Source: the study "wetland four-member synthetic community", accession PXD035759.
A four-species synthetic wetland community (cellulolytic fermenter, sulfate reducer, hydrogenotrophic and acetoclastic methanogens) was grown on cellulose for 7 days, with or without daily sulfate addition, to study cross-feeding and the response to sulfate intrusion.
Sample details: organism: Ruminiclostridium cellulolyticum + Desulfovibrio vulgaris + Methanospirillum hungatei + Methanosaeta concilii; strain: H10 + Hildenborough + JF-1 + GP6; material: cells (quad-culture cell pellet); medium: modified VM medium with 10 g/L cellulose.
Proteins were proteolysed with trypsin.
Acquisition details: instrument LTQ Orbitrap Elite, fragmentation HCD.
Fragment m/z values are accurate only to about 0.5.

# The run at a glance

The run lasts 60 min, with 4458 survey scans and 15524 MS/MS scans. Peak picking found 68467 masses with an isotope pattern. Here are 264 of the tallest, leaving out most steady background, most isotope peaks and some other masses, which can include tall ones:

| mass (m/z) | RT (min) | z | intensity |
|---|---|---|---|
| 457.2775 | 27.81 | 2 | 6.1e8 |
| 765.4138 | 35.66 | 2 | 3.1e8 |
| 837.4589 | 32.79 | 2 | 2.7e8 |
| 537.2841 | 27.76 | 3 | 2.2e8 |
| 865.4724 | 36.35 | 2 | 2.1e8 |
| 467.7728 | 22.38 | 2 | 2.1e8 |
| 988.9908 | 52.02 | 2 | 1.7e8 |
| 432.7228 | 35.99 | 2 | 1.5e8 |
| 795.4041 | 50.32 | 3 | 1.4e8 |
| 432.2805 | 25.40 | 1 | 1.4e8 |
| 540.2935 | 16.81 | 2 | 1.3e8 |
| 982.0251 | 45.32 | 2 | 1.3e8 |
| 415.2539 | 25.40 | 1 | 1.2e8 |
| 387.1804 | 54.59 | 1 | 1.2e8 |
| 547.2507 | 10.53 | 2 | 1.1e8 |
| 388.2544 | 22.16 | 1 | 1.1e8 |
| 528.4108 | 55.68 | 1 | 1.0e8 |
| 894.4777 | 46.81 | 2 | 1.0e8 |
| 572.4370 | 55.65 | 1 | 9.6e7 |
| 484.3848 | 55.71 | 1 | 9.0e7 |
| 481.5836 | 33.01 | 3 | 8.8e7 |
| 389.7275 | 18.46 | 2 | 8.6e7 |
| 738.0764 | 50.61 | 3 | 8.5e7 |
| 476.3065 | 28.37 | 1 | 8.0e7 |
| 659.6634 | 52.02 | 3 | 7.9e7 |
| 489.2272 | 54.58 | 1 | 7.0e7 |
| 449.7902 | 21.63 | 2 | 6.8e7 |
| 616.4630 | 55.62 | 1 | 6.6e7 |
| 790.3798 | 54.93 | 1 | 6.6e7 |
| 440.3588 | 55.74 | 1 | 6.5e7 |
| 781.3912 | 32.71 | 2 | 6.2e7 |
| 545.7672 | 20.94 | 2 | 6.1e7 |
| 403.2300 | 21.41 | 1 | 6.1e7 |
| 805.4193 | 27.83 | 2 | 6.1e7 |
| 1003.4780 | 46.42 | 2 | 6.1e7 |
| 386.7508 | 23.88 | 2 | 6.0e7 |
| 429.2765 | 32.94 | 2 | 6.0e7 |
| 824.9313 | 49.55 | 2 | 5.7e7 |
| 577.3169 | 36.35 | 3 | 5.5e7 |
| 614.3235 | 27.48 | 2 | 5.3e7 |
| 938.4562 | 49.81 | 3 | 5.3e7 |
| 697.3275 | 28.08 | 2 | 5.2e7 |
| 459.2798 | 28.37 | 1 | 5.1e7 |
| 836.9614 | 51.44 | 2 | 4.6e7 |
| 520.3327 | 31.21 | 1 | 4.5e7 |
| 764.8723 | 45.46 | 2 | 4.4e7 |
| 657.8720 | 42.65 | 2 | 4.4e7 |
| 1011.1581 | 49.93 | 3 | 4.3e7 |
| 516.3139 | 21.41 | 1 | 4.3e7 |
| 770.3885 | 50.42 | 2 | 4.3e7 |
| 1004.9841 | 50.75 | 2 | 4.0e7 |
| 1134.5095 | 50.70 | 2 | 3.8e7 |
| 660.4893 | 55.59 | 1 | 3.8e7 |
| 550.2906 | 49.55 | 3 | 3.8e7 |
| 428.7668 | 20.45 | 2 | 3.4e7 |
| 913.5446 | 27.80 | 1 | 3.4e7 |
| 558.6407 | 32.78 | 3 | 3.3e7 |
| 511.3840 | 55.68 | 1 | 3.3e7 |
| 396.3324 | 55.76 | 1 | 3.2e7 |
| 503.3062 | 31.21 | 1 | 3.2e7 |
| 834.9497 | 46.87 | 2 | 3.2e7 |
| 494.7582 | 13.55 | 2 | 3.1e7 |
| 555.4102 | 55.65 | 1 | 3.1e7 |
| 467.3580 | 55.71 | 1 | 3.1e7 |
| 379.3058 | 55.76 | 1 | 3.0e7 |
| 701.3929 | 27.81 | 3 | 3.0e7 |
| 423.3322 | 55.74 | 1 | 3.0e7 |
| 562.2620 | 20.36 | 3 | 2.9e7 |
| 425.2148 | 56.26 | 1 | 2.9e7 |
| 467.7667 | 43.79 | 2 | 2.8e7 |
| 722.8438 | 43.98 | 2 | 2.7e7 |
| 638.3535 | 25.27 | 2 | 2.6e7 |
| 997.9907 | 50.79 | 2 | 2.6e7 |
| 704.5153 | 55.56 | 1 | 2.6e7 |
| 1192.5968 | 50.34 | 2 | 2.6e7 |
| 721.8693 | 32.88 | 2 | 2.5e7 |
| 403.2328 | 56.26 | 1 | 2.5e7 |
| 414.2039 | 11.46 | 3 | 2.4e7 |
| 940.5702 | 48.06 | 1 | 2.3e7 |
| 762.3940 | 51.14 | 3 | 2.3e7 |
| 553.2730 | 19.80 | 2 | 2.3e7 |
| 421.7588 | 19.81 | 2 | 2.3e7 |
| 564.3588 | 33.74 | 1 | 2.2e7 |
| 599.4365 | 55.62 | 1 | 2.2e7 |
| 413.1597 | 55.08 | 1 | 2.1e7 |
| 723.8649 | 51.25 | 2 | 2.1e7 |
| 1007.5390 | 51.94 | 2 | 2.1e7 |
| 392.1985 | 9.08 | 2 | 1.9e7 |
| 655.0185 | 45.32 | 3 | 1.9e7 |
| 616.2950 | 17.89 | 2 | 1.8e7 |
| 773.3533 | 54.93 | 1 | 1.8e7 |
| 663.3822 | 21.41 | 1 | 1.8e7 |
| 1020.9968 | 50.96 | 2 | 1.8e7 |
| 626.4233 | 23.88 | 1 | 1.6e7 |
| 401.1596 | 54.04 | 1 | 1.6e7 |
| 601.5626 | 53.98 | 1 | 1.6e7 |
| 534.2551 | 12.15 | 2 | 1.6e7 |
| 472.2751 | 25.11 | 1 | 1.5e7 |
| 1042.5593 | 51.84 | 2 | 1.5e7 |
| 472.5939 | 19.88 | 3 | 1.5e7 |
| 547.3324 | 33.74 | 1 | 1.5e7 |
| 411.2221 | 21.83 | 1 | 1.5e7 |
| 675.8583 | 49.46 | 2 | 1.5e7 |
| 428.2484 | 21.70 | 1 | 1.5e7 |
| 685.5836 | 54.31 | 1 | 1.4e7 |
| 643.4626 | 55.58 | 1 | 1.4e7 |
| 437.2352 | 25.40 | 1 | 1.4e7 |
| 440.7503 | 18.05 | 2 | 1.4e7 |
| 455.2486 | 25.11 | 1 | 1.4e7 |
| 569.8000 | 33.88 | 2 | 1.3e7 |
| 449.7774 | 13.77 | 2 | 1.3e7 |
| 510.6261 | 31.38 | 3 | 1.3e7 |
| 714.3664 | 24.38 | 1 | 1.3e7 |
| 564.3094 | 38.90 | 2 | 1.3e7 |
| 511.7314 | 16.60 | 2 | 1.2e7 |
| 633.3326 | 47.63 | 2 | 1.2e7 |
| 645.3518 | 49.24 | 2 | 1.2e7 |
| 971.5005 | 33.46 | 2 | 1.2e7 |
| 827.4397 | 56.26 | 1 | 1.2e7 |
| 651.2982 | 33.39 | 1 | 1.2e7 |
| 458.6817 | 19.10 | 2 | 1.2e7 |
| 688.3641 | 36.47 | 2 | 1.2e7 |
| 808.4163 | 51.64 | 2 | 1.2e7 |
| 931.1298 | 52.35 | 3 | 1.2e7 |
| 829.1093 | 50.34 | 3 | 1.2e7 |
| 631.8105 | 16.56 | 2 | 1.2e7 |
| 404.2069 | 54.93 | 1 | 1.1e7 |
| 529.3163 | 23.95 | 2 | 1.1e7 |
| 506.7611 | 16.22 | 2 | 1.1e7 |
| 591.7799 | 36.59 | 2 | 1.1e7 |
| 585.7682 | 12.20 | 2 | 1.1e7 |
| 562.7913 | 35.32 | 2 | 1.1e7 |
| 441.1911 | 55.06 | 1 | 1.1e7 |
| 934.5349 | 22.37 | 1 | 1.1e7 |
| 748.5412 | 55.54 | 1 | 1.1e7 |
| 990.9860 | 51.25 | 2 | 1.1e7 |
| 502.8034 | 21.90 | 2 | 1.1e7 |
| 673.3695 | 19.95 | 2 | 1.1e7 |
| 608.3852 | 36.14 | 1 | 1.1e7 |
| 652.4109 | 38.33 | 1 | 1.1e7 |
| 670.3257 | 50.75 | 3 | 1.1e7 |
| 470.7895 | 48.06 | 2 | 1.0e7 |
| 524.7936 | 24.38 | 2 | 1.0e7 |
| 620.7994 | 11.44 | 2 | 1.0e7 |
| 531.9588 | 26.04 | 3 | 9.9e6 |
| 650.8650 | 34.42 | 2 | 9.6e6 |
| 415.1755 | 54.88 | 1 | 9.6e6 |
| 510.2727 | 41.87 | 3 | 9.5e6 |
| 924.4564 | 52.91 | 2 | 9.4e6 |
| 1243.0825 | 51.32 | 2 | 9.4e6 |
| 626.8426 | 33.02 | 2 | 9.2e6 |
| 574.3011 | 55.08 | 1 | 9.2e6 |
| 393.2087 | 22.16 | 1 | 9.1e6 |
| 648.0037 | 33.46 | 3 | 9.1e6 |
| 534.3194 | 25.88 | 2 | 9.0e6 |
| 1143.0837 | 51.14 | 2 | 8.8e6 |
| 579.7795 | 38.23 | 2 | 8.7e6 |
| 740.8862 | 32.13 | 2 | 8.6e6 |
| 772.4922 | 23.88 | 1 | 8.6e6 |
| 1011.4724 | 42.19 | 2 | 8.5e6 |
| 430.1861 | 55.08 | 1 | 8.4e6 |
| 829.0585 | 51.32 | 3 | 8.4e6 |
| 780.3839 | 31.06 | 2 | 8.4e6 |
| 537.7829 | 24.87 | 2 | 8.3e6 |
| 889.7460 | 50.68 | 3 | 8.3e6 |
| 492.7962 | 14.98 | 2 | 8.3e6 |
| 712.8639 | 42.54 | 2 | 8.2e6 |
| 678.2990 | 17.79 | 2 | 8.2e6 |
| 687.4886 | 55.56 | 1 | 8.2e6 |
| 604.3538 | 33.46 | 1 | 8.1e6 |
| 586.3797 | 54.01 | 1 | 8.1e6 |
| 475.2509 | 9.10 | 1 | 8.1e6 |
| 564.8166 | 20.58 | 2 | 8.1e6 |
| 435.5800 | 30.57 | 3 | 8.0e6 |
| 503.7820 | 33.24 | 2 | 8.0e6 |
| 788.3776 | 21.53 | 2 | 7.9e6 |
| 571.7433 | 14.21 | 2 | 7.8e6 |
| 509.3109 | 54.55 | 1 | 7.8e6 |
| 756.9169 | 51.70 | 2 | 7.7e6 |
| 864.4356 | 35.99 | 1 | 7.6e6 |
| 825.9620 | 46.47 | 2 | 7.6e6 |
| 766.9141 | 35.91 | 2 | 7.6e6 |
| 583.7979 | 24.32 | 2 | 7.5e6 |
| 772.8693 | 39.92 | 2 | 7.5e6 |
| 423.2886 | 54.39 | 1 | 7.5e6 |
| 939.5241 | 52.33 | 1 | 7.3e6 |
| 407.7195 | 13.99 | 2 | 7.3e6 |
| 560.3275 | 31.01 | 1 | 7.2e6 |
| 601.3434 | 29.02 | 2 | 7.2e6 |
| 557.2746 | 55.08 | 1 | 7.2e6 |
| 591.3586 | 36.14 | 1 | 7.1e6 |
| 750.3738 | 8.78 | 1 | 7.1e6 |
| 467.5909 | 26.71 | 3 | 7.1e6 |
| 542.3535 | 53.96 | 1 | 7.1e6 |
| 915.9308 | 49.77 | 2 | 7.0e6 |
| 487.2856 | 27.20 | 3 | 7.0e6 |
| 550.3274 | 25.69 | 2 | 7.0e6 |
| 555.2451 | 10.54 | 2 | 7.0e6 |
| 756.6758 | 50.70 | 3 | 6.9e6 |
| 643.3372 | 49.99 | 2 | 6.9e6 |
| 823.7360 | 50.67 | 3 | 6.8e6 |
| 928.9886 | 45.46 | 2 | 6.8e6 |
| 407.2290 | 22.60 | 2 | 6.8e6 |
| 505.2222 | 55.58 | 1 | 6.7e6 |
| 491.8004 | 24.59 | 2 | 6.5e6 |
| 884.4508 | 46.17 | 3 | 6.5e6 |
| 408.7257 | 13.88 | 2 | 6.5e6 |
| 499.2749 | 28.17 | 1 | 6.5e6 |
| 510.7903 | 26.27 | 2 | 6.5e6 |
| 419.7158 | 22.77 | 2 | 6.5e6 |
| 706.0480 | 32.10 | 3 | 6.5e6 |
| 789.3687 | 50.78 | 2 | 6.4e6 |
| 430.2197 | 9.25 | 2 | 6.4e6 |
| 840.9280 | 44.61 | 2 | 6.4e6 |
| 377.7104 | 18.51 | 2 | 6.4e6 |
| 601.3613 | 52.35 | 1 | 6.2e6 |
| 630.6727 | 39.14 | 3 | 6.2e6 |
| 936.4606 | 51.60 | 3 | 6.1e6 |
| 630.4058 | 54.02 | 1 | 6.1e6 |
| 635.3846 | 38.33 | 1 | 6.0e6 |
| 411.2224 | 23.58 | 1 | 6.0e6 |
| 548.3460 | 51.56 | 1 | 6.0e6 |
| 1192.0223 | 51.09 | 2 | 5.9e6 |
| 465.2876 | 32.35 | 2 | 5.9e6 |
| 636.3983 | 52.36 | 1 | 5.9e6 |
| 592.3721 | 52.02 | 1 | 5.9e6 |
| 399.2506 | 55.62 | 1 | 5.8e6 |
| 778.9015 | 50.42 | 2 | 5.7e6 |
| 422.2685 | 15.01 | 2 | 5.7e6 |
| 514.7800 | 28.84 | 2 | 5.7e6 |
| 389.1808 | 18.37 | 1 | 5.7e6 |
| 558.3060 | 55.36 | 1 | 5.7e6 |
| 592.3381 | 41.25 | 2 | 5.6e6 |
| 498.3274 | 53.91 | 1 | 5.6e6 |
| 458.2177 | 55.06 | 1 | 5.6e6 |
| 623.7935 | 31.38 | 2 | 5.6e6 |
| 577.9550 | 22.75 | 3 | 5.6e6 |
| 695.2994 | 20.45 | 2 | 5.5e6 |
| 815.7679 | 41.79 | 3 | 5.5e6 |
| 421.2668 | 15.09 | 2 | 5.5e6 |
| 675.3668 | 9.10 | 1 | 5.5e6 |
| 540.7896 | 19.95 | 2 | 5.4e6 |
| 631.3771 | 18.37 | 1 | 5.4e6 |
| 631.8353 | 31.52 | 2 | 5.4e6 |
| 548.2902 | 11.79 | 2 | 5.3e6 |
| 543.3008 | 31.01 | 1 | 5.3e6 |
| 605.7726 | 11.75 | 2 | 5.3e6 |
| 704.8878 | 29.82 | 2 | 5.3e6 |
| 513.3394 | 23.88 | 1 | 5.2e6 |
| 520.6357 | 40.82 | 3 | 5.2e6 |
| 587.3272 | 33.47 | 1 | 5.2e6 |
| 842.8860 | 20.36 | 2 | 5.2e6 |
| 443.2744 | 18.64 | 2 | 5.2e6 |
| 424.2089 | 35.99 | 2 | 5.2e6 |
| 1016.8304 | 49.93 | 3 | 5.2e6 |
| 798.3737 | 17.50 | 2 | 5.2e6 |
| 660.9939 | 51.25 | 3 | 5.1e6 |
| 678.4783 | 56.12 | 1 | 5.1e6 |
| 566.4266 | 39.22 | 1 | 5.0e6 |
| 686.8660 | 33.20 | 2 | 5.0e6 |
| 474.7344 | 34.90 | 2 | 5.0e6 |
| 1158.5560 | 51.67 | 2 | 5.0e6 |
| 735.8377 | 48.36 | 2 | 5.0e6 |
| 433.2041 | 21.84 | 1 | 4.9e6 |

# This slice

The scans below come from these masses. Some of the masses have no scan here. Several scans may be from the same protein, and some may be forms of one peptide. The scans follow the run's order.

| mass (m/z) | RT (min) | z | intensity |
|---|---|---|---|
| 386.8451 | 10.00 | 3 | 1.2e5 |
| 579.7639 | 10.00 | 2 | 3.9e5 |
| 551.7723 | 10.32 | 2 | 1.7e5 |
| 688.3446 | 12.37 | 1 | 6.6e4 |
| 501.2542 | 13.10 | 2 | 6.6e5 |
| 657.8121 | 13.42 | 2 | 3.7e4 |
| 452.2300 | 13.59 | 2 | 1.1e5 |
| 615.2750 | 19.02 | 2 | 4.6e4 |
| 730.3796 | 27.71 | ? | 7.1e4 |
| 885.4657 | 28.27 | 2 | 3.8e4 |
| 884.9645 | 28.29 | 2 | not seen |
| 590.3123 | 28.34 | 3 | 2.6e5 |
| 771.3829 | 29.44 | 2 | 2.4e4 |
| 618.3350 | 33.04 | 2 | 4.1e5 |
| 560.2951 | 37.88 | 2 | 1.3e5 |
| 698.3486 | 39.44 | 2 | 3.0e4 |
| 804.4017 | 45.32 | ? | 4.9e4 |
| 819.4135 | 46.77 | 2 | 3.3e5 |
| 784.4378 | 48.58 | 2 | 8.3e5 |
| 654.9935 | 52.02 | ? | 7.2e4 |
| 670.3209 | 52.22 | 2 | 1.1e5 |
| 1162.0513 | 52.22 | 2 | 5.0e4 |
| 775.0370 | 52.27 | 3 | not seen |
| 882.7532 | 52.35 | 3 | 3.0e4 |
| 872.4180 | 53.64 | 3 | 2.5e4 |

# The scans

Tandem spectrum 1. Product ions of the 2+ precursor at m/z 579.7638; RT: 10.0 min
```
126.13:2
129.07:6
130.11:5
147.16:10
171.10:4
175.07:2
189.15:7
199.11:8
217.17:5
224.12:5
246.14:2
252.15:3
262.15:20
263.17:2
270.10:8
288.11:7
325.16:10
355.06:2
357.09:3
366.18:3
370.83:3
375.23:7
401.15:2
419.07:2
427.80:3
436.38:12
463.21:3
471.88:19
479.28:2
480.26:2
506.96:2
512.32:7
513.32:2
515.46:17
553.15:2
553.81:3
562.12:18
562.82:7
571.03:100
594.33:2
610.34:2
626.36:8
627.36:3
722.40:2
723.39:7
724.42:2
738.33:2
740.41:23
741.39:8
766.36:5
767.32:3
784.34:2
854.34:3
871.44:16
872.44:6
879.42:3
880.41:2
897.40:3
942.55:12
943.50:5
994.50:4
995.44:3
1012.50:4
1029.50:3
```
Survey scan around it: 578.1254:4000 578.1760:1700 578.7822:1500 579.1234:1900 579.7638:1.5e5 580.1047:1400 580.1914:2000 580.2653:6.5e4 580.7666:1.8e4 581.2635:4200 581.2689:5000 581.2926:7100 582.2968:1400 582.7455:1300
Proposed sequence: ESAMNNHIDK
Confidence: very high, 99%
Source protein: Beta-xylanase (xyn10A, Q0PRN5)
Peaks accounted for: p-H2O²⁺ = 571.03; y6 = 740.41; y2 = 262.15; y8²⁺ = 471.88; y9²⁺ = 515.46; y7 = 871.44; y8 = 942.55; y7²⁺ = 436.38; y1 = 147.16; y5 = 626.36; b3-H2O = 270.10; b2-H2O = 199.11; y6 isotope = 741.39; b3 = 288.11; y4 = 512.32; y3 = 375.23; y6-NH3 = 723.39; a2 = 189.15; y7 isotope = 872.44; y1-H2O = 129.07; b7-H2O = 766.36; b2 = 217.17; y8 isotope = 943.50; b9-H2O = 994.50; b8-H2O = 879.42; y6²⁺ = 370.83; y5 isotope = 627.36; b8 = 897.40; y9 = 1029.50; y7-NH3 = 854.34; b7 = 784.34; b4-H2O = 401.15; b4 = 419.07; y4 isotope = 513.32; y6-H2O = 722.40; y6-NH3 isotope = 724.42

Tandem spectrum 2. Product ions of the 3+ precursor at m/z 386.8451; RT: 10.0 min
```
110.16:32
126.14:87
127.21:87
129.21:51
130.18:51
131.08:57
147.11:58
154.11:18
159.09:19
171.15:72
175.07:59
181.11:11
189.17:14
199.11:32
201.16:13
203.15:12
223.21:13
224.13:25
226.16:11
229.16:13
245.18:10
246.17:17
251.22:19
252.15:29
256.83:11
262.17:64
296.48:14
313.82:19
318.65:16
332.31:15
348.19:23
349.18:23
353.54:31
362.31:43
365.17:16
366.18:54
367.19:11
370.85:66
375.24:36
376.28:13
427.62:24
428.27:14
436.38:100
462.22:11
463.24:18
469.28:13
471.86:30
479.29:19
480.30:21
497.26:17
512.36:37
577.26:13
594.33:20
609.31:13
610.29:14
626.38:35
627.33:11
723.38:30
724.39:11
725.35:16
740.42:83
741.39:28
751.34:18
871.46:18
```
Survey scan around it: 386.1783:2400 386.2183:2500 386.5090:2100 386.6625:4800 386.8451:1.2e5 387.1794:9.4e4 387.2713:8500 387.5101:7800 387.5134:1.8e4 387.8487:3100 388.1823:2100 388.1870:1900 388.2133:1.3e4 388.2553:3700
The same neutral mass as scan 1, in a different charge state and at about the same time. Recurring here: scan 1's y3, y4, y5, y6, y6²⁺, y7, y7²⁺ and y8²⁺.
Proposed sequence: ESAMNNHIDK
Confidence: very high, 99%
Source protein: Beta-xylanase (xyn10A, Q0PRN5)
Peaks accounted for: y7²⁺ = 436.38; y6 = 740.42; y6²⁺ = 370.85; y2 = 262.17; y1 = 147.11; y1-H2O = 129.21; y4 = 512.36; y3 = 375.24; y5 = 626.38; immonium H = 110.16; b2-H2O = 199.11; y8²⁺ = 471.86; y6 isotope = 741.39; y5²⁺ = 313.82; y7 = 871.46; a2 = 189.17; y3 isotope = 376.28; y5-NH3 = 609.31; y4²⁺ = 256.83; y5 isotope = 627.33; y2-NH3 = 245.18

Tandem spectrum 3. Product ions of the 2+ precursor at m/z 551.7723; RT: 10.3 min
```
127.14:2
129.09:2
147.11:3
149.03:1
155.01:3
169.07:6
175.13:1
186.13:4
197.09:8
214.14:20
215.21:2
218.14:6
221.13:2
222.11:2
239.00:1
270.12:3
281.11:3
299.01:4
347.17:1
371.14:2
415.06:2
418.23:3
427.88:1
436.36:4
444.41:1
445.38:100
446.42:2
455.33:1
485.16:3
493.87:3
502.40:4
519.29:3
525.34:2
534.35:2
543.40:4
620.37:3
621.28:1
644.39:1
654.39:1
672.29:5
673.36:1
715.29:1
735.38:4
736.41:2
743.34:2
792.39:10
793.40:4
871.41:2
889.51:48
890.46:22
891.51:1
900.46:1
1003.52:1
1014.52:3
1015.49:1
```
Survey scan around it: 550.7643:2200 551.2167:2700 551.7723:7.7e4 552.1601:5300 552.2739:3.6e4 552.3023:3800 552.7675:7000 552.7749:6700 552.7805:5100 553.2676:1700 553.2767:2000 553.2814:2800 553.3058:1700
Proposed sequence: VNPGDTTAEAK
Confidence: very high, 99%
Source protein: Chaperone protein DnaJ (dnaJ, B8I304)
Peaks accounted for: y9²⁺ = 445.38; y9 = 889.51; y9 isotope = 890.46; b2 = 214.14; y8 = 792.39; b2-NH3 = 197.09; y2 = 218.14; a2 = 186.13; y7 = 735.38; y8 isotope = 793.40; y9-H2O²⁺ = 436.36; y6 = 620.37; y5 = 519.29; y1 = 147.11; y4 = 418.23; y7 isotope = 736.41; y6 isotope = 621.28; y3 = 347.17

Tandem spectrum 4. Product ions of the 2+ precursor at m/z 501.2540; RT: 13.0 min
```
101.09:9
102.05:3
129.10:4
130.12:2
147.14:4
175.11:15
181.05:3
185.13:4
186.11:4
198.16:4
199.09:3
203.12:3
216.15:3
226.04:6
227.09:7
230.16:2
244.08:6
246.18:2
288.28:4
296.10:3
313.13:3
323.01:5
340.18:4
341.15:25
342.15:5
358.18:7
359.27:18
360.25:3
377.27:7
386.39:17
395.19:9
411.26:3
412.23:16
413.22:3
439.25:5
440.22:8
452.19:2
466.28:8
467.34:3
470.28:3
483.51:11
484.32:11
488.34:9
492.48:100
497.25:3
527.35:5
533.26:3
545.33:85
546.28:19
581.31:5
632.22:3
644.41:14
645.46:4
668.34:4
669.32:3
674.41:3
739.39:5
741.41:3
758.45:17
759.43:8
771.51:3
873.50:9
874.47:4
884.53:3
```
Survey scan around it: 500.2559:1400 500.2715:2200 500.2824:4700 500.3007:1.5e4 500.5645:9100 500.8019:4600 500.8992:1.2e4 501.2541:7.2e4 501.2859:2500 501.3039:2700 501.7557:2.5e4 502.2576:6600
Proposed sequence: QDNVGEAIR
Confidence: very high, 99%
Source protein: Ribulose-phosphate 3-epimerase (rpe, B8I263)
Peaks accounted for: p-H2O²⁺ = 492.48; y5 = 545.33; b3-NH3 = 341.15; y5 isotope = 546.28; y3 = 359.27; y7 = 758.45; y1 = 175.11; y6 = 644.41; y8 = 873.50; y4 = 488.34; a1 = 101.09; y7 isotope = 759.43; b4-NH3 = 440.22; b2-NH3 = 227.09; b3 = 358.18; b2 = 244.08; b2-H2O = 226.04; b4-H2O = 439.25; y5-H2O = 527.35; b3-H2O = 340.18; y8 isotope = 874.47; y6 isotope = 645.46; y2 = 288.28; y7-NH3 = 741.41; y4-H2O = 470.28; b5-NH3 = 497.25; y3 isotope = 360.25; a2 = 216.15

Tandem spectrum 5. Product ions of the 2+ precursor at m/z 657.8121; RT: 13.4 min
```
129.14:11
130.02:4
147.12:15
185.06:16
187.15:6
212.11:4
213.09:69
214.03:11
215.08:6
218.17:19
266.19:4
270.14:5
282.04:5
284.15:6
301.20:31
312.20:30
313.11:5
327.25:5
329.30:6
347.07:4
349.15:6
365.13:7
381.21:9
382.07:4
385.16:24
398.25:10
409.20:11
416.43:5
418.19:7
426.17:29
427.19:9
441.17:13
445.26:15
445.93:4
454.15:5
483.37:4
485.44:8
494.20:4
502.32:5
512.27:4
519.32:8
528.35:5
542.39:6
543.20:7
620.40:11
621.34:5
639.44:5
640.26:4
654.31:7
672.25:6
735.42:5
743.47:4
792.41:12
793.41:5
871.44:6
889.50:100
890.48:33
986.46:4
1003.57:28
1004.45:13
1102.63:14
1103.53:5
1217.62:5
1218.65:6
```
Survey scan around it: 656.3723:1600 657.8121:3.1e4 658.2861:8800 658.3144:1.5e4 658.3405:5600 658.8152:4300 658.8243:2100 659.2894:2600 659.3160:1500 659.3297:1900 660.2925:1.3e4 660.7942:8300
Relative to scan 3, this peptide measures about 212.08 Da heavier. Shared peaks include scan 3's y2, y4, y5, y6, y7, y8, y9 and y9²⁺. Moved by the same mass: scan 3's b2 to 426.17 (b4 here).
Proposed sequence: PDVNPGDTTAEAK
Confidence: very high, 99%
Source protein: Chaperone protein DnaJ (dnaJ, B8I304)
Peaks accounted for: y9 = 889.50; b2 = 213.09; y9 isotope = 890.48; b3 = 312.20; b4 = 426.17; y10 = 1003.57; y2 = 218.17; a2 = 185.06; y9²⁺ = 445.26; y1 = 147.12; y11 = 1102.63; y10 isotope = 1004.45; y8 = 792.41; y1-H2O = 129.14; y6 = 620.40; b4-NH3 = 409.20; a4 = 398.25; b4 isotope = 427.19; y5 = 519.32; y4 = 418.19; a3 = 284.15; y3-H2O = 329.30; y9-H2O = 871.44; y12 = 1217.62; y11 isotope = 1103.53; y6 isotope = 621.34; y7 = 735.42; y8 isotope = 793.41; y10-NH3 = 986.46

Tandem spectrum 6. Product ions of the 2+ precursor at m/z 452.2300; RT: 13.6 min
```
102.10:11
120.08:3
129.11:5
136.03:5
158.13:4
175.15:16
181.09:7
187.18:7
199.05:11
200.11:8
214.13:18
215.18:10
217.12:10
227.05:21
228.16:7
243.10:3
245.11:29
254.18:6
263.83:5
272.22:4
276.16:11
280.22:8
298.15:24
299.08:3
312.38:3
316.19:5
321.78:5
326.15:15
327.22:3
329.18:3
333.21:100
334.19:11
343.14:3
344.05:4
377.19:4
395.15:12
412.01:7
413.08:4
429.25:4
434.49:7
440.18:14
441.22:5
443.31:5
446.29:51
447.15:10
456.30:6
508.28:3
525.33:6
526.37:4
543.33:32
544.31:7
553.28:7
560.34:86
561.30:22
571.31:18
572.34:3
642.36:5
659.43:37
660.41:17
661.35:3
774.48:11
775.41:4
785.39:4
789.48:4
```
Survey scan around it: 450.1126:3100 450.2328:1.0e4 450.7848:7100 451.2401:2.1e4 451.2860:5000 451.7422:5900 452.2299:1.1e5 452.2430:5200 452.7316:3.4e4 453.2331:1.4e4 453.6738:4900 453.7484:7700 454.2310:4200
Proposed sequence: EDVNLGTR
Confidence: very high, 99%
Source protein: Phosphopentomutase (deoB, B8I0G9)
Peaks accounted for: y3 = 333.21; y5 = 560.34; y4 = 446.29; y6 = 659.43; y5-NH3 or a5 = 543.33; b2 = 245.11; y5 isotope = 561.30; b2-H2O = 227.05; b5 = 571.31; y6 isotope = 660.41; y1 = 175.15; b3-H2O = 326.15; b4-H2O = 440.18; y7 = 774.48; y2 = 276.16; a1 = 102.10; a2 = 217.12; y4 isotope = 447.15; b5-H2O = 553.28; y6-NH3 = 642.36; y7 isotope = 775.41; y1-NH3 = 158.13; y4-NH3 = 429.25; b5 isotope = 572.34

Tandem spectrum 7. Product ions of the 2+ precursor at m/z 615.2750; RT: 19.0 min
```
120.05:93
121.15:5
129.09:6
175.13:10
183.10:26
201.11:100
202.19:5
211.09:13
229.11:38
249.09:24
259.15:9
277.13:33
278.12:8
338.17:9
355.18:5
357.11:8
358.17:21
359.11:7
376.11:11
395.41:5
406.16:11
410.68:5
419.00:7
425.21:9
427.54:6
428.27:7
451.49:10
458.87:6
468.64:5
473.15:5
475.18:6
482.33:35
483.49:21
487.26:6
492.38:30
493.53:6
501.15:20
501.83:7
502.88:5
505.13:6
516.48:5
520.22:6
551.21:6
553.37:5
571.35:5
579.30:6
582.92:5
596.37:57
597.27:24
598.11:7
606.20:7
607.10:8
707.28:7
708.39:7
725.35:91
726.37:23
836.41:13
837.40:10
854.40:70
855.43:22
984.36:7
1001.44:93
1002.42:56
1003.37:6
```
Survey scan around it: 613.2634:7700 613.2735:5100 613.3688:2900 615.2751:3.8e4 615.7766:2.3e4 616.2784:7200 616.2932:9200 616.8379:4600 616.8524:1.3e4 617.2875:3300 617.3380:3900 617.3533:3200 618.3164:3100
Proposed sequence: EVFEENGSYR
Confidence: very high, 99%
Source protein: Beta-xylanase (xyn10A, Q0PRN5)
Peaks accounted for: a2 = 201.11; immonium F = 120.05; y8 = 1001.44; y6 = 725.35; y7 = 854.40; y5 = 596.37; y8 isotope = 1002.42; b2 = 229.11; y4 = 482.33; y8-H2O²⁺ = 492.38; y5 isotope = 597.27; y6 isotope = 726.37; y7 isotope = 855.43; b3-H2O = 358.17; y8²⁺ = 501.15; b2-H2O = 211.09; y7-H2O = 836.41; b3 = 376.11; y1 = 175.13; y2 = 338.17; y3 = 425.21; p-NH3²⁺ = 607.10; y6-NH3 = 708.39; y6-H2O = 707.28; b3-H2O isotope = 359.11; y8-NH3 = 984.36; b4-H2O = 487.26; b4 = 505.13; y5-NH3 = 579.30

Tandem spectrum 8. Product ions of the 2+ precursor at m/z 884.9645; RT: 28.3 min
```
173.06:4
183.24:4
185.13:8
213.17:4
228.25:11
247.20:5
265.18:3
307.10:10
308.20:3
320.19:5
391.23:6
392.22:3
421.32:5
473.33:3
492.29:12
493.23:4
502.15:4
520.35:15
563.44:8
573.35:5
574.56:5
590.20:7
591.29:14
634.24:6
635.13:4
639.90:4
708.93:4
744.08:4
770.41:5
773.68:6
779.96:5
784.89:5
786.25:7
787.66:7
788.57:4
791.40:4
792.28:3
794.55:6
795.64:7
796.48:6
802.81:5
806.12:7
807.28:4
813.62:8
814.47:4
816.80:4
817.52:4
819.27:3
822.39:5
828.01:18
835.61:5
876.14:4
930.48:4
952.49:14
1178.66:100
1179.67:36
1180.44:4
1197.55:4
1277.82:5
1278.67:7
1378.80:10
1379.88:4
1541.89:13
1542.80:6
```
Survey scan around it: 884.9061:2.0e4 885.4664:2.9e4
Proposed sequence: VKYTVPEGTQTGSVFR
Confidence: very high, 99%
Source protein: Chaperone protein DnaJ (dnaJ, B8I304)
Peaks accounted for: y11 = 1178.66; y11 isotope = 1179.67; y9 = 952.49; b5 = 591.29; y14 = 1541.89; b4 = 492.29; b2 = 228.25; y13 = 1378.80; a5 = 563.44; y14 isotope = 1542.80; b3 = 391.23; y7 = 794.55; b5-H2O = 573.35; y12 = 1277.82; y3 = 421.32; y15²⁺ = 835.61; p-H2O²⁺ = 876.14; y13 isotope = 1379.88; b4 isotope = 493.23; b7 = 817.52

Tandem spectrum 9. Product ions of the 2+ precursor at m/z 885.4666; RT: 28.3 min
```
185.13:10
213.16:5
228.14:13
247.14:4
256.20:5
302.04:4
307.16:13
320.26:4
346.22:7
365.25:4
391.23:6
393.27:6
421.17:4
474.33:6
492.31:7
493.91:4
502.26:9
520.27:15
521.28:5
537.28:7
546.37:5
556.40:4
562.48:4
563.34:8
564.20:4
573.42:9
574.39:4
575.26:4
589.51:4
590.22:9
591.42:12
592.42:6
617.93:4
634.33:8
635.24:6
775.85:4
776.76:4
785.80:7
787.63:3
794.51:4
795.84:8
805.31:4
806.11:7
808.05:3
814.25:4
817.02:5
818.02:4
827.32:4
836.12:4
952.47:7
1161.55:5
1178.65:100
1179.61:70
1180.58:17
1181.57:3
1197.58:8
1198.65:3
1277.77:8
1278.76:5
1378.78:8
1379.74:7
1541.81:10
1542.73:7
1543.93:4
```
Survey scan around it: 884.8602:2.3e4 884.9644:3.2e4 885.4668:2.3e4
Proposed sequence: VKYTVPEGTQTGSVFR picked at isotope +1
Confidence: high, 90%
Source protein: Chaperone protein DnaJ (dnaJ, B8I304)
Peaks accounted for: y11 = 1178.65; y11 isotope = 1179.61; b2 = 228.14; b5 = 591.42; y14 = 1541.81; b5-H2O = 573.42; y11²⁺ = 590.22; y12 = 1277.77; a5 = 563.34; y13 = 1378.78; y9 = 952.47; b4 = 492.31; y14 isotope = 1542.73; y13 isotope = 1379.74; b4-H2O = 474.33; b3 = 391.23; b5 isotope = 592.42; y12 isotope = 1278.76; y11-NH3 = 1161.55; y3 = 421.17; y7 = 794.51

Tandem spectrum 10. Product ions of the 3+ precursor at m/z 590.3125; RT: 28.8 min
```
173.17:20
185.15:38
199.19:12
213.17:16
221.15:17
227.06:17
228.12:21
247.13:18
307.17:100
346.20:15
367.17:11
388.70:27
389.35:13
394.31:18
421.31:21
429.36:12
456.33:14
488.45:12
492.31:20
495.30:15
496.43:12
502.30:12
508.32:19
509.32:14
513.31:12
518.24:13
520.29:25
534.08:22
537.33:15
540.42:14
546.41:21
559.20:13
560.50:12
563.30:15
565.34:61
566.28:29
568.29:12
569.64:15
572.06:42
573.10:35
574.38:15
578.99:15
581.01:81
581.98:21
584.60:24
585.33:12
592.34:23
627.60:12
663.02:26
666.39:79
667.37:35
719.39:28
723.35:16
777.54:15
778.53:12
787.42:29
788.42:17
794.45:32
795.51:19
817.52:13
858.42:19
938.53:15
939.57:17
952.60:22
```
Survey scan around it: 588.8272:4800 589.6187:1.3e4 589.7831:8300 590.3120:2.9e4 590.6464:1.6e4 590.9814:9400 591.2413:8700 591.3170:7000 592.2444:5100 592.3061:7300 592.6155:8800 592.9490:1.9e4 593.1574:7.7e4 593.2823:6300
The same neutral mass as scan 8, at another charge. The peaks in common include that scan's b2, b4, b7, y3, y7 and y9.
Proposed sequence: VKYTVPEGTQTGSVFR
Confidence: very high, 99%
Source protein: Chaperone protein DnaJ (dnaJ, B8I304)
Peaks accounted for: y11-H2O²⁺ = 581.01; y6 = 666.39; y5 = 565.34; y6 isotope = 667.37; y7 = 794.45; y5 isotope = 566.28; p-H2O³⁺ = 584.60; y9 = 952.60; y3 = 421.31; b2 = 228.12; b4 = 492.31; y7 isotope = 795.51; y4 = 508.32; b5-NH3 = 574.38; b7 = 817.52; b9²⁺ = 488.45

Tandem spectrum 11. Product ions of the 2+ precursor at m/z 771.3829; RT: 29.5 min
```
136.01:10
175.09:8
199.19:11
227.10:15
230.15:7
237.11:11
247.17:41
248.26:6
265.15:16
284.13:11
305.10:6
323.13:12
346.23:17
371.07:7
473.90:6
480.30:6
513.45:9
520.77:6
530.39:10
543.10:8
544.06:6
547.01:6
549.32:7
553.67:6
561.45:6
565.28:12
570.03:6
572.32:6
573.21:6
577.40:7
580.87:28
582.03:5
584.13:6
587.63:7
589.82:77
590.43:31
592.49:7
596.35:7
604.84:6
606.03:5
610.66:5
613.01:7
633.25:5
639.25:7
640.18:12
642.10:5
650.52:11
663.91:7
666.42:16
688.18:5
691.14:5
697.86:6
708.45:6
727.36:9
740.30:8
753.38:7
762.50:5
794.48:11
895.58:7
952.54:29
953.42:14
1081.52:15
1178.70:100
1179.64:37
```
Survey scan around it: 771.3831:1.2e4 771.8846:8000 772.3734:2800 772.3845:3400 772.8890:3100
Against scan 8, this peptide measures about 227.16 Da lighter. Shared peaks include scan 8's y7, y9 and y11. Moved by the same mass: that scan's b4 to 265.15 (b2 here), b7 to 590.43 (b5 here).
Proposed sequence: YTVPEGTQTGSVFR
Confidence: very high, 99%
Source protein: Chaperone protein DnaJ (dnaJ, B8I304)
Peaks accounted for: y11 = 1178.70; y11²⁺ = 589.82; b2-H2O = 247.17; y11 isotope = 1179.64; b5 = 590.43; y9 = 952.54; y11-H2O²⁺ = 580.87; b3-H2O = 346.23; b2 = 265.15; y6 = 666.42; y10 = 1081.52; y9 isotope = 953.42; y5 = 565.28; y7 = 794.48; a2 = 237.11; y1 = 175.09; y8 = 895.58; b5-H2O = 572.32; p-H2O²⁺ = 762.50

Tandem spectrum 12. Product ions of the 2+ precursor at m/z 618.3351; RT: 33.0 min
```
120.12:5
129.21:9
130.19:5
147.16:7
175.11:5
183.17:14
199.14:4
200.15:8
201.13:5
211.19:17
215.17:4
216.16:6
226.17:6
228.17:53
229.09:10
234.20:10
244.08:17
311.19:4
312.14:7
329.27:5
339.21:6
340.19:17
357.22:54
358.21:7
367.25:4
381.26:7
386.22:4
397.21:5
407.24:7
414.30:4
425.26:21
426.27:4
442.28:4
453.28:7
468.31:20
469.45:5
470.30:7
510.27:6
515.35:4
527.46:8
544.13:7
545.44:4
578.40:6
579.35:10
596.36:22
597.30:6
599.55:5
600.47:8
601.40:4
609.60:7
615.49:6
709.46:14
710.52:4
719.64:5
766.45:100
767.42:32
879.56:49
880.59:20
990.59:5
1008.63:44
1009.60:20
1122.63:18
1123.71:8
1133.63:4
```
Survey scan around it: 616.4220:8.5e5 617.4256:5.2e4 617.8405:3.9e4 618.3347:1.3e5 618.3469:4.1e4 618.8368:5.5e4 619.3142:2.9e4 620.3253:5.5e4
Proposed sequence: LNELGIQSFSK
Confidence: very high, 99%
Source protein: UDP-N-acetylglucosamine pyrophosphorylase / glucosamine-1-phosphate N-acetyltransferase (Ccel_3093, B8I059)
Peaks accounted for: y7 = 766.45; b3 = 357.22; b2 = 228.17; y8 = 879.56; y9 = 1008.63; y7 isotope = 767.42; y5 = 596.36; y4 = 468.31; y8 isotope = 880.59; y9 isotope = 1009.60; y10 = 1122.63; b2-NH3 = 211.19; b3-NH3 = 340.19; y6 = 709.46; y5-NH3 = 579.35; y2 = 234.20; y1-H2O = 129.21; b5 = 527.46; a2 = 200.15; y10 isotope = 1123.71; b3 isotope = 358.21; y1 = 147.16; y3 = 381.26; b4-NH3 = 453.28; b4 = 470.30; y2-H2O = 216.16; b5-NH3 = 510.27; y5-H2O = 578.40; y5 isotope = 597.30; b3-H2O = 339.21; y4 isotope = 469.45; y9-H2O = 990.59; immonium F = 120.12; a3 = 329.27; y6 isotope = 710.52; a4 = 442.28

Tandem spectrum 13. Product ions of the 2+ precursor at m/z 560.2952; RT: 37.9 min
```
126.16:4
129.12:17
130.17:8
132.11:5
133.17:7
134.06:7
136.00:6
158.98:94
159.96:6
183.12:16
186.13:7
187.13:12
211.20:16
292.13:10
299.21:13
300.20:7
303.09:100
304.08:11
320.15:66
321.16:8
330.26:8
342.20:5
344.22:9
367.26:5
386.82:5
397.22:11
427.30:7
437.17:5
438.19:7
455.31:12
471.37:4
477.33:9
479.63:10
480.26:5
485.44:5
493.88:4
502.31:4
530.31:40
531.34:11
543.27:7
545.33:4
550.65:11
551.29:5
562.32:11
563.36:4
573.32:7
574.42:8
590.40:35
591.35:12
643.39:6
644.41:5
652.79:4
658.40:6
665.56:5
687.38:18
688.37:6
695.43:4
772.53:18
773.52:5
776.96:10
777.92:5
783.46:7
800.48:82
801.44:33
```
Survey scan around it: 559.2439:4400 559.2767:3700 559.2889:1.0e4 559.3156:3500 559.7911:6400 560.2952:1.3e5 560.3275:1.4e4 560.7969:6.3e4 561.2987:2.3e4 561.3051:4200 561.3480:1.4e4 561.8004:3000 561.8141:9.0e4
Proposed sequence: YKGQIPIWD
Confidence: very high, 99%
Source protein: Beta-xylanase (xyn10A, Q0PRN5)
Peaks accounted for: y2-NH3 = 303.09; immonium W = 158.98; b7 = 800.48; y2 = 320.15; y4 = 530.31; b5 = 590.40; b7 isotope = 801.44; a7 = 772.53; b6 = 687.38; b5 isotope = 591.35; a5 = 562.32; y4 isotope = 531.34; b2 = 292.13; b4 = 477.33; b6²⁺ = 344.22; b5-NH3 = 573.32; y1 = 134.06; b7-NH3 = 783.46; b6 isotope = 688.37; y5 = 643.39

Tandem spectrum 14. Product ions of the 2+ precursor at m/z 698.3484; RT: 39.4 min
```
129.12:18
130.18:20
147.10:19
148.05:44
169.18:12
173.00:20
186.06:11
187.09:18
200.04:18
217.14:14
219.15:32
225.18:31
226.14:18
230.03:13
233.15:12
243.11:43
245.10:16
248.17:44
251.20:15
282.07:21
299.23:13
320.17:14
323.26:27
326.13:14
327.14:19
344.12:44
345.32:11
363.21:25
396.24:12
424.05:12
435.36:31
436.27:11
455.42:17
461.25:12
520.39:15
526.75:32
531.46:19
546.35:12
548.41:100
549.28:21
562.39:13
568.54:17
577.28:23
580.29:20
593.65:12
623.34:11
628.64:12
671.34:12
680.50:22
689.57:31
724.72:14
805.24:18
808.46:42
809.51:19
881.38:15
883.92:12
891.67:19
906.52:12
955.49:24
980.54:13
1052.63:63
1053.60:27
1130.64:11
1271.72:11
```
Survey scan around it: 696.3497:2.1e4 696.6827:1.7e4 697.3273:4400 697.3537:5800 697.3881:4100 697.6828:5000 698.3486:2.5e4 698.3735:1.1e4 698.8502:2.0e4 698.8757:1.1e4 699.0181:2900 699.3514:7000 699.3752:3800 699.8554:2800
Proposed sequence: QNTPFGQFIN(deam)TK
Confidence: very high, 99%
Source protein: Chaperone protein DnaJ (dnaJ, B8I304)
Peaks accounted for: y9 = 1052.63; y2 = 248.17; b3 = 344.12; b2 = 243.11; y7 = 808.46; y9²⁺ = 526.75; b2-H2O = 225.18; p-H2O²⁺ = 689.57; y9 isotope = 1053.60; y3 = 363.21; y8 = 955.49; y10²⁺ = 577.28; y7 isotope = 809.51; y1 = 147.10; b3-NH3 = 327.14; y1-H2O = 129.12; b3-H2O = 326.13; y5 = 623.34

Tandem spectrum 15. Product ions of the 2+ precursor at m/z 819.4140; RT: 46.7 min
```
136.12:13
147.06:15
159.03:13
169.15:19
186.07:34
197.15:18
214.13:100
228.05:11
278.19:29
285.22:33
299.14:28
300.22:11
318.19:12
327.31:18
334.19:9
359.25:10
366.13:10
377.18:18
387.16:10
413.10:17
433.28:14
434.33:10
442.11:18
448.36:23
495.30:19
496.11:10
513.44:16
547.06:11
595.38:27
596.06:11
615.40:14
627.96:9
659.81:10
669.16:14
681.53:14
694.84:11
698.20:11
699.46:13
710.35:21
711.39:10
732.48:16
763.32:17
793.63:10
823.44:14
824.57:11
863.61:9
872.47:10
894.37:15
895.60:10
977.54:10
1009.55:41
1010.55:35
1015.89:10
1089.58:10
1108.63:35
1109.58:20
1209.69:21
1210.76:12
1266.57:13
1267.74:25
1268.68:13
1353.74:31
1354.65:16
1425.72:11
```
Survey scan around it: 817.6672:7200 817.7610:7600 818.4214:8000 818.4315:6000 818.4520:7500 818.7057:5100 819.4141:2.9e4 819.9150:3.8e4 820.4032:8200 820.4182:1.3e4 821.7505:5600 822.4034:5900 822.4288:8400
Proposed sequence: VNASGTVDALDFAVMK
Confidence: very high, 99%
Source protein: Beta-xylanase (xyn10A, Q0PRN5)
Peaks accounted for: b2 = 214.13; y9 = 1009.55; y10 = 1108.63; a2 = 186.07; b3 = 285.22; y13 = 1353.74; y2 = 278.19; y5 = 595.38; y4 = 448.36; y6 = 710.35; y11 = 1209.69; y10 isotope = 1109.58; b2-NH3 = 197.15; y3 = 377.18; y13 isotope = 1354.65; y1 = 147.06; y7 = 823.44; y12 = 1266.57; y11 isotope = 1210.76; y3-H2O = 359.25; y6 isotope = 711.39

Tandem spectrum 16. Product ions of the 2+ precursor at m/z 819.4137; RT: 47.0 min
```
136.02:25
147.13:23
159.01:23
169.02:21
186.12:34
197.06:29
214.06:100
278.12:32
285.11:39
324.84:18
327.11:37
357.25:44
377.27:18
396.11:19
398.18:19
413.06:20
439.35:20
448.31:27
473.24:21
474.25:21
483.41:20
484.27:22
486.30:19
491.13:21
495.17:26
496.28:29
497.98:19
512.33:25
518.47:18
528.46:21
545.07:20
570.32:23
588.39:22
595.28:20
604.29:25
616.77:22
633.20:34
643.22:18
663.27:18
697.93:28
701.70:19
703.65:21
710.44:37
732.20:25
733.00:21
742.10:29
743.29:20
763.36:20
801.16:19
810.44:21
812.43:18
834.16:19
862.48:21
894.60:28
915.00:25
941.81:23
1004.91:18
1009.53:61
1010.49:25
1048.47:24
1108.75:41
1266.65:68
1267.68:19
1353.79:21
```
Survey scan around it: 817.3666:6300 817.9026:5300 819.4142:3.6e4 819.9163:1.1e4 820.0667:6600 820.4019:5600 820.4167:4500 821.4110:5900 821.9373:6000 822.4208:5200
The same precursor as scan 15 and at about the same time. The peaks in common include that scan's y3, y4, y5, y6, y9, y10, y12 and y13.
Proposed sequence: VNASGTVDALDFAVMK
Confidence: very high, 99%
Source protein: Beta-xylanase (xyn10A, Q0PRN5)
Peaks accounted for: b2 = 214.06; y12 = 1266.65; y9 = 1009.53; y10 = 1108.75; b3 = 285.11; y6 = 710.44; a2 = 186.12; y2 = 278.12; b2-NH3 = 197.06; y8 = 894.60; y4 = 448.31; y9 isotope = 1010.49; b6-H2O = 512.33; y1 = 147.13; y13 = 1353.79; p-H2O²⁺ = 810.44; y5 = 595.28; y12 isotope = 1267.68; y3 = 377.27

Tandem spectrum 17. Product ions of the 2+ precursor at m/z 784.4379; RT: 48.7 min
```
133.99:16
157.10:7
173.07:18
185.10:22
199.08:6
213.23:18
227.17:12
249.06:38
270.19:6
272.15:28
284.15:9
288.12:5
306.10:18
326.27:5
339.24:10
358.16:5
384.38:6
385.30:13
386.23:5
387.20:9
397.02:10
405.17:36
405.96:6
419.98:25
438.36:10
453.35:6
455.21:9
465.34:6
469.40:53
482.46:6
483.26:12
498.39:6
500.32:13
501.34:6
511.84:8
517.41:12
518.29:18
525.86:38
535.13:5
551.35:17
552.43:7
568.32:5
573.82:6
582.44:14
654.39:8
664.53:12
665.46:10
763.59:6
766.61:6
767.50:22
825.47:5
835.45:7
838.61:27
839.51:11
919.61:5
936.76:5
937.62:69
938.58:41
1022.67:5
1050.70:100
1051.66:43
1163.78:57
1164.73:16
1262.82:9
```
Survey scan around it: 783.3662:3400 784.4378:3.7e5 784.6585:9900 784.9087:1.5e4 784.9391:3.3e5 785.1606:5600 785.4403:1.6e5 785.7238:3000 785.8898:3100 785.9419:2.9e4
Proposed sequence: no peptide assigned

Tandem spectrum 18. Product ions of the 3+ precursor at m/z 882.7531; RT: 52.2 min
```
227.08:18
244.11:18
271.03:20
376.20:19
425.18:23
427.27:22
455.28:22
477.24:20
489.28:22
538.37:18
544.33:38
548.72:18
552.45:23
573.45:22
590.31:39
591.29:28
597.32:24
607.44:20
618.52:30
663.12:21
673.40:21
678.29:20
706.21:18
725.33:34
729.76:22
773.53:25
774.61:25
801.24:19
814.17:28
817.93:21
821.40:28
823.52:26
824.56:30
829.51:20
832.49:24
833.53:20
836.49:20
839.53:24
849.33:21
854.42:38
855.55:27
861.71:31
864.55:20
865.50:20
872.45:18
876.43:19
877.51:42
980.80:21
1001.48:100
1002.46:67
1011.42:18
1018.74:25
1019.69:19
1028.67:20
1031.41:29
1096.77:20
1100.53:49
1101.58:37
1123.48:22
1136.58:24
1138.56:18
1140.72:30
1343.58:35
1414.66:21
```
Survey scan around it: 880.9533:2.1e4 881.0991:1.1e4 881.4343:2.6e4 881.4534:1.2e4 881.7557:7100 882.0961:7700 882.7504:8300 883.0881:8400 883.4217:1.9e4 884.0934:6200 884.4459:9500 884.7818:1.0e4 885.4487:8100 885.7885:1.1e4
Relative to scan 7, the neutral mass is about 1416.70 Da heavier. Shared peaks include scan 7's y3, y6, y7 and y8.
Proposed sequence: YKGQIPIW(diox)DVANEVFEENGSYR
Confidence: low, 60%
Source protein: Beta-xylanase (xyn10A, Q0PRN5), if the peptide is right
Peaks accounted for: y8 = 1001.48; y8 isotope = 1002.46; y9 = 1100.53; b5 = 590.31; y7 = 854.42; y9 isotope = 1101.58; y11 = 1343.58; y6 = 725.33; y19-H2O²⁺ = 1140.72; y7 isotope = 855.55; b14²⁺ = 823.52; y3 = 425.18; y16²⁺ = 980.80; y12 = 1414.66; b4 = 477.24

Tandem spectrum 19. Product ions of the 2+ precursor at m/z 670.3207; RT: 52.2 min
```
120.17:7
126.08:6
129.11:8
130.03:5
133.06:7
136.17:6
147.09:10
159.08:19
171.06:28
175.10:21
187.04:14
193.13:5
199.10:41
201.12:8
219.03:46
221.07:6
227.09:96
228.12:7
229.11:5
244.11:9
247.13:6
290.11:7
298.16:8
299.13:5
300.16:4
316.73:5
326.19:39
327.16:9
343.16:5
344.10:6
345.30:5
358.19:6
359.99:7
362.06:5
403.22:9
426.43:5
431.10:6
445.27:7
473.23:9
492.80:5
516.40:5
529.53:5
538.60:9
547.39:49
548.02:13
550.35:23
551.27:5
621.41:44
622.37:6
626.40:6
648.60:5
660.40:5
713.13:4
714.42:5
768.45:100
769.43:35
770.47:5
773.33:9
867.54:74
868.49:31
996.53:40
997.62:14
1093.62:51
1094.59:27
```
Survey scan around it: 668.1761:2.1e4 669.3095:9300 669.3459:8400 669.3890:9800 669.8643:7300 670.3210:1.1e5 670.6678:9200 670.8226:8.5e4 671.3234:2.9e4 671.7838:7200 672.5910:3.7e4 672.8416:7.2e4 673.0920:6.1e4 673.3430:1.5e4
Proposed sequence: DMPEVFAFLDR
Confidence: very high, 99%
Source protein: Glycine/betaine/L-proline ABC transporter, periplasmic-binding protein (DVU_2297, Q729Q3, Nitratidesulfovibrio vulgaris)
Peaks accounted for: y6 = 768.45; y7 = 867.54; y9 = 1093.62; y9²⁺ = 547.39; a2 = 219.03; y5 = 621.41; y8 = 996.53; b3-H2O = 326.19; y6 isotope = 769.43; y7 isotope = 868.49; y9 isotope = 1094.59; y4 = 550.35; y1 = 175.10; y8 isotope = 997.62; y3 = 403.22; y9-H2O²⁺ = 538.60; b7-NH3 = 773.33; b4 = 473.23; y2 = 290.11; immonium F = 120.17; a4 = 445.27; b3 = 344.10; b2 = 247.13; y5 isotope = 622.37; y4 isotope = 551.27

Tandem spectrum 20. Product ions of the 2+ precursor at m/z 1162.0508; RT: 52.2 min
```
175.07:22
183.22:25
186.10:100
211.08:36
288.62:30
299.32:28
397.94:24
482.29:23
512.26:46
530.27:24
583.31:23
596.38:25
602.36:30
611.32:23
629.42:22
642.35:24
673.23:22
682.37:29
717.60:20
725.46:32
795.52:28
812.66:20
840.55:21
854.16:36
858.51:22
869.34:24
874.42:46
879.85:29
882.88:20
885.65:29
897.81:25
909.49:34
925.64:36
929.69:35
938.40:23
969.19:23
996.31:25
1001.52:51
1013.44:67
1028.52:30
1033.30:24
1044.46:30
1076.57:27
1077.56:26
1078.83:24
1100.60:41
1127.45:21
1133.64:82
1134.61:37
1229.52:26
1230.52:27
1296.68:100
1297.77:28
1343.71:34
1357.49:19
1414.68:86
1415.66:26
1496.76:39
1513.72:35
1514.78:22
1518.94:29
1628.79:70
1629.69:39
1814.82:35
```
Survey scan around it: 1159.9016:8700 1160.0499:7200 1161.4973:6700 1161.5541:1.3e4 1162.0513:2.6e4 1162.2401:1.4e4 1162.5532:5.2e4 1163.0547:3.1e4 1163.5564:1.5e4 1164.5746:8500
Compared with scan 7, this peptide measures about 1093.55 Da heavier. The peaks in common include scan 7's y1, y4, y5, y6 and y8.
Proposed sequence: GQIPIWDVANEVFEENGSYR
Confidence: very high, 99%
Source protein: Beta-xylanase (xyn10A, Q0PRN5)
Peaks accounted for: b2 = 186.10; y12 = 1414.68; y19²⁺ = 1133.64; y14 = 1628.79; y17²⁺ = 1013.44; y8 = 1001.52; y9 = 1100.60; y14 isotope = 1629.69; y13-NH3 = 1496.76; y15 = 1814.82; y13 = 1513.72; b8 = 909.49; y11 = 1343.71; y6 = 725.46; b3 = 299.32; b10-H2O = 1076.57; y10 = 1229.52; y12 isotope = 1415.66; y5 = 596.38; y4 = 482.29; y1 = 175.07; y13 isotope = 1514.78

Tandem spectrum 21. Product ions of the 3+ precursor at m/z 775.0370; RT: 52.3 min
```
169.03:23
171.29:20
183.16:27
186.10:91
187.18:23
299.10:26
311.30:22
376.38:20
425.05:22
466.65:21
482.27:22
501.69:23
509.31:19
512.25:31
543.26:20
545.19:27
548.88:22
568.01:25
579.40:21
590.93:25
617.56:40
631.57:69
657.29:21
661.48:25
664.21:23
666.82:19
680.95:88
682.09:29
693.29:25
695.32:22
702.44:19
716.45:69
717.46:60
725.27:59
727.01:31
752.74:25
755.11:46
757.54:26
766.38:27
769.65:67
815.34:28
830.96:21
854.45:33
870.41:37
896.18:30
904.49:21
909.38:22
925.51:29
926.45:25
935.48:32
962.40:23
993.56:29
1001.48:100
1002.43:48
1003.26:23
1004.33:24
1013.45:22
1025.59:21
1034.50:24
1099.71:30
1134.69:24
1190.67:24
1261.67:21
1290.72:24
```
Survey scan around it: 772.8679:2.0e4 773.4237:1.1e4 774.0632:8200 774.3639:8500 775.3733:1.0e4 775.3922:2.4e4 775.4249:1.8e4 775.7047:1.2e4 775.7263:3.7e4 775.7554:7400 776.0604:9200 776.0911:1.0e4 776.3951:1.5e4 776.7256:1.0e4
Same neutral mass as scan 20, in a different charge state and at about the same time. Recurring here: scan 20's b2, b3, b8, y4, y6, y8 and y17²⁺.
Proposed sequence: GQIPIWDVANEVFEENGSYR
Confidence: very high, 99%
Source protein: Beta-xylanase (xyn10A, Q0PRN5)
Peaks accounted for: y8 = 1001.48; b2 = 186.10; y6 = 725.27; y8 isotope = 1002.43; y7 = 854.45; b18²⁺ = 993.56; y14²⁺ = 815.34; b3 = 299.10; y13²⁺ = 757.54; b2-NH3 = 169.03; y17²⁺ = 1013.45; y4 = 482.27; b8 = 909.38; b6 = 695.32; y3 = 425.05; b5 = 509.31

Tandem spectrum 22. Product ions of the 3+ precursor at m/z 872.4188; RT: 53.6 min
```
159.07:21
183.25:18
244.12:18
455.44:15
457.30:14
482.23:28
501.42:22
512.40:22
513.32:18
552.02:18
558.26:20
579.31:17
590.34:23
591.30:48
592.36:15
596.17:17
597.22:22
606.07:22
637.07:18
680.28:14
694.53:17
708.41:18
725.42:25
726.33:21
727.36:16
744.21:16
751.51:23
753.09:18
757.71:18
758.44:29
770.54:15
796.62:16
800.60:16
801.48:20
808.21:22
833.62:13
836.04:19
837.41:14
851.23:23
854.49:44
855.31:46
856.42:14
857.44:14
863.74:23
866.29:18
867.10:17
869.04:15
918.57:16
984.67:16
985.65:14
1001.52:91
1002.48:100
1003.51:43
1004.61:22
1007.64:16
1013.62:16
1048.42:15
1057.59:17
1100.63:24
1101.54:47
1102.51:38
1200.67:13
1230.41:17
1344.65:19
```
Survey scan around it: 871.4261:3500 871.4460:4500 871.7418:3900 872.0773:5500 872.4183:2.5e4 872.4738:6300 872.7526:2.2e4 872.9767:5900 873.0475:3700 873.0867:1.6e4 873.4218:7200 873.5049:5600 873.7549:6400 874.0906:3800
Proposed sequence: YKGQIPIWDVAN(deam)EVFEENGSYR
Confidence: low, 40%
Alternatives: YKGQIPIWDVANEVFEEN(deam)GSYR (very low, 20%); YKGQ(deam)IPIWDVANEVFEENGSYR (very low, 15%)
The doubt is over which residue is modified.
Source protein: Beta-xylanase (xyn10A, Q0PRN5), if the peptide is right
Peaks accounted for, taking the likeliest candidate: y8 = 1001.52; b9 = 1101.54; y7 = 854.49; b9 isotope = 1102.51; y4 = 482.23; y6 = 725.42; y9 = 1100.63; b5 = 590.34; y8²⁺ = 501.42; b14²⁺ = 808.21; immonium W = 159.07; y11 = 1344.65; y12²⁺ or y6-NH3 = 708.41; y5 = 596.17; y5-NH3 = 579.31; b7 = 800.60; y17²⁺ = 1013.62; y7-NH3 = 837.41; b10 = 1200.67

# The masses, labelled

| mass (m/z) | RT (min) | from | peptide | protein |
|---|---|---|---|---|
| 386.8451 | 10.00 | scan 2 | ESAMNNHIDK | xyn10A |
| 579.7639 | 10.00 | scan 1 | ESAMNNHIDK | xyn10A |
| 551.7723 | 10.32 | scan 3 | VNPGDTTAEAK | dnaJ |
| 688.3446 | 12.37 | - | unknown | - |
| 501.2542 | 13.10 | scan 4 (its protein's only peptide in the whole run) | QDNVGEAIR | rpe (rests on one peptide) |
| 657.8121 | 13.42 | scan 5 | PDVNPGDTTAEAK | dnaJ |
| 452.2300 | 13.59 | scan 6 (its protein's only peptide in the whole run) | EDVNLGTR | deoB (rests on one peptide) |
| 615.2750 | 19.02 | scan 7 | EVFEENGSYR | xyn10A |
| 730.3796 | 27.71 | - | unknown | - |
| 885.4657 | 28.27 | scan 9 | VKYTVPEGTQTGSVFR picked at isotope +1 | dnaJ |
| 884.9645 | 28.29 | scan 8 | VKYTVPEGTQTGSVFR | dnaJ |
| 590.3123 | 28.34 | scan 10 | VKYTVPEGTQTGSVFR | dnaJ |
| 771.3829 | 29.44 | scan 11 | YTVPEGTQTGSVFR | dnaJ |
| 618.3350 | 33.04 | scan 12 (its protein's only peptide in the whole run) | LNELGIQSFSK | UDP-N-acetylglucosamine pyrophosphorylase / glucosamine-1-phosphate N-acetyltransferase (B8I059) (rests on one peptide) |
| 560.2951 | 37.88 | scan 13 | YKGQIPIWD | xyn10A |
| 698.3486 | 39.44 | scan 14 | QNTPFGQFIN(deam)TK | dnaJ |
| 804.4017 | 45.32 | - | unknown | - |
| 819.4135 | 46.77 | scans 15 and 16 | VNASGTVDALDFAVMK | xyn10A |
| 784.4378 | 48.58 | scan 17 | unknown | - |
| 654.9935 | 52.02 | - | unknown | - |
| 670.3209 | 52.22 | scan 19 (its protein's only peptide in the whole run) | DMPEVFAFLDR | Glycine/betaine/L-proline ABC transporter, periplasmic-binding protein (Q729Q3) (rests on one peptide) |
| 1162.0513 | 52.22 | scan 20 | GQIPIWDVANEVFEENGSYR | xyn10A |
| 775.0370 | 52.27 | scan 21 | GQIPIWDVANEVFEENGSYR | xyn10A |
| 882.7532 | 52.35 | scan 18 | YKGQIPIW(diox)DVANEVFEENGSYR (uncertain) | xyn10A, if the peptide is right |
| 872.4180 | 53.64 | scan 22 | YKGQIPIWDVAN(deam)EVFEENGSYR (only a guess) | xyn10A, if the peptide is right |

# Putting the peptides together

- Scans 1, 2, 7, 13, 15, 16, 20 and 21: 5 peptides of Beta-xylanase (xyn10A, Q0PRN5). These scans cover residues 133-142, 147-168 and 394-409 of its 423 residues. Scans 18 and 22 may belong here too.
- Scans 3, 5, 8, 9, 10, 11 and 14: 5 peptides of Chaperone protein DnaJ (dnaJ, B8I304). These scans cover residues 35-47, 181-192 and 300-315 of its 379 residues.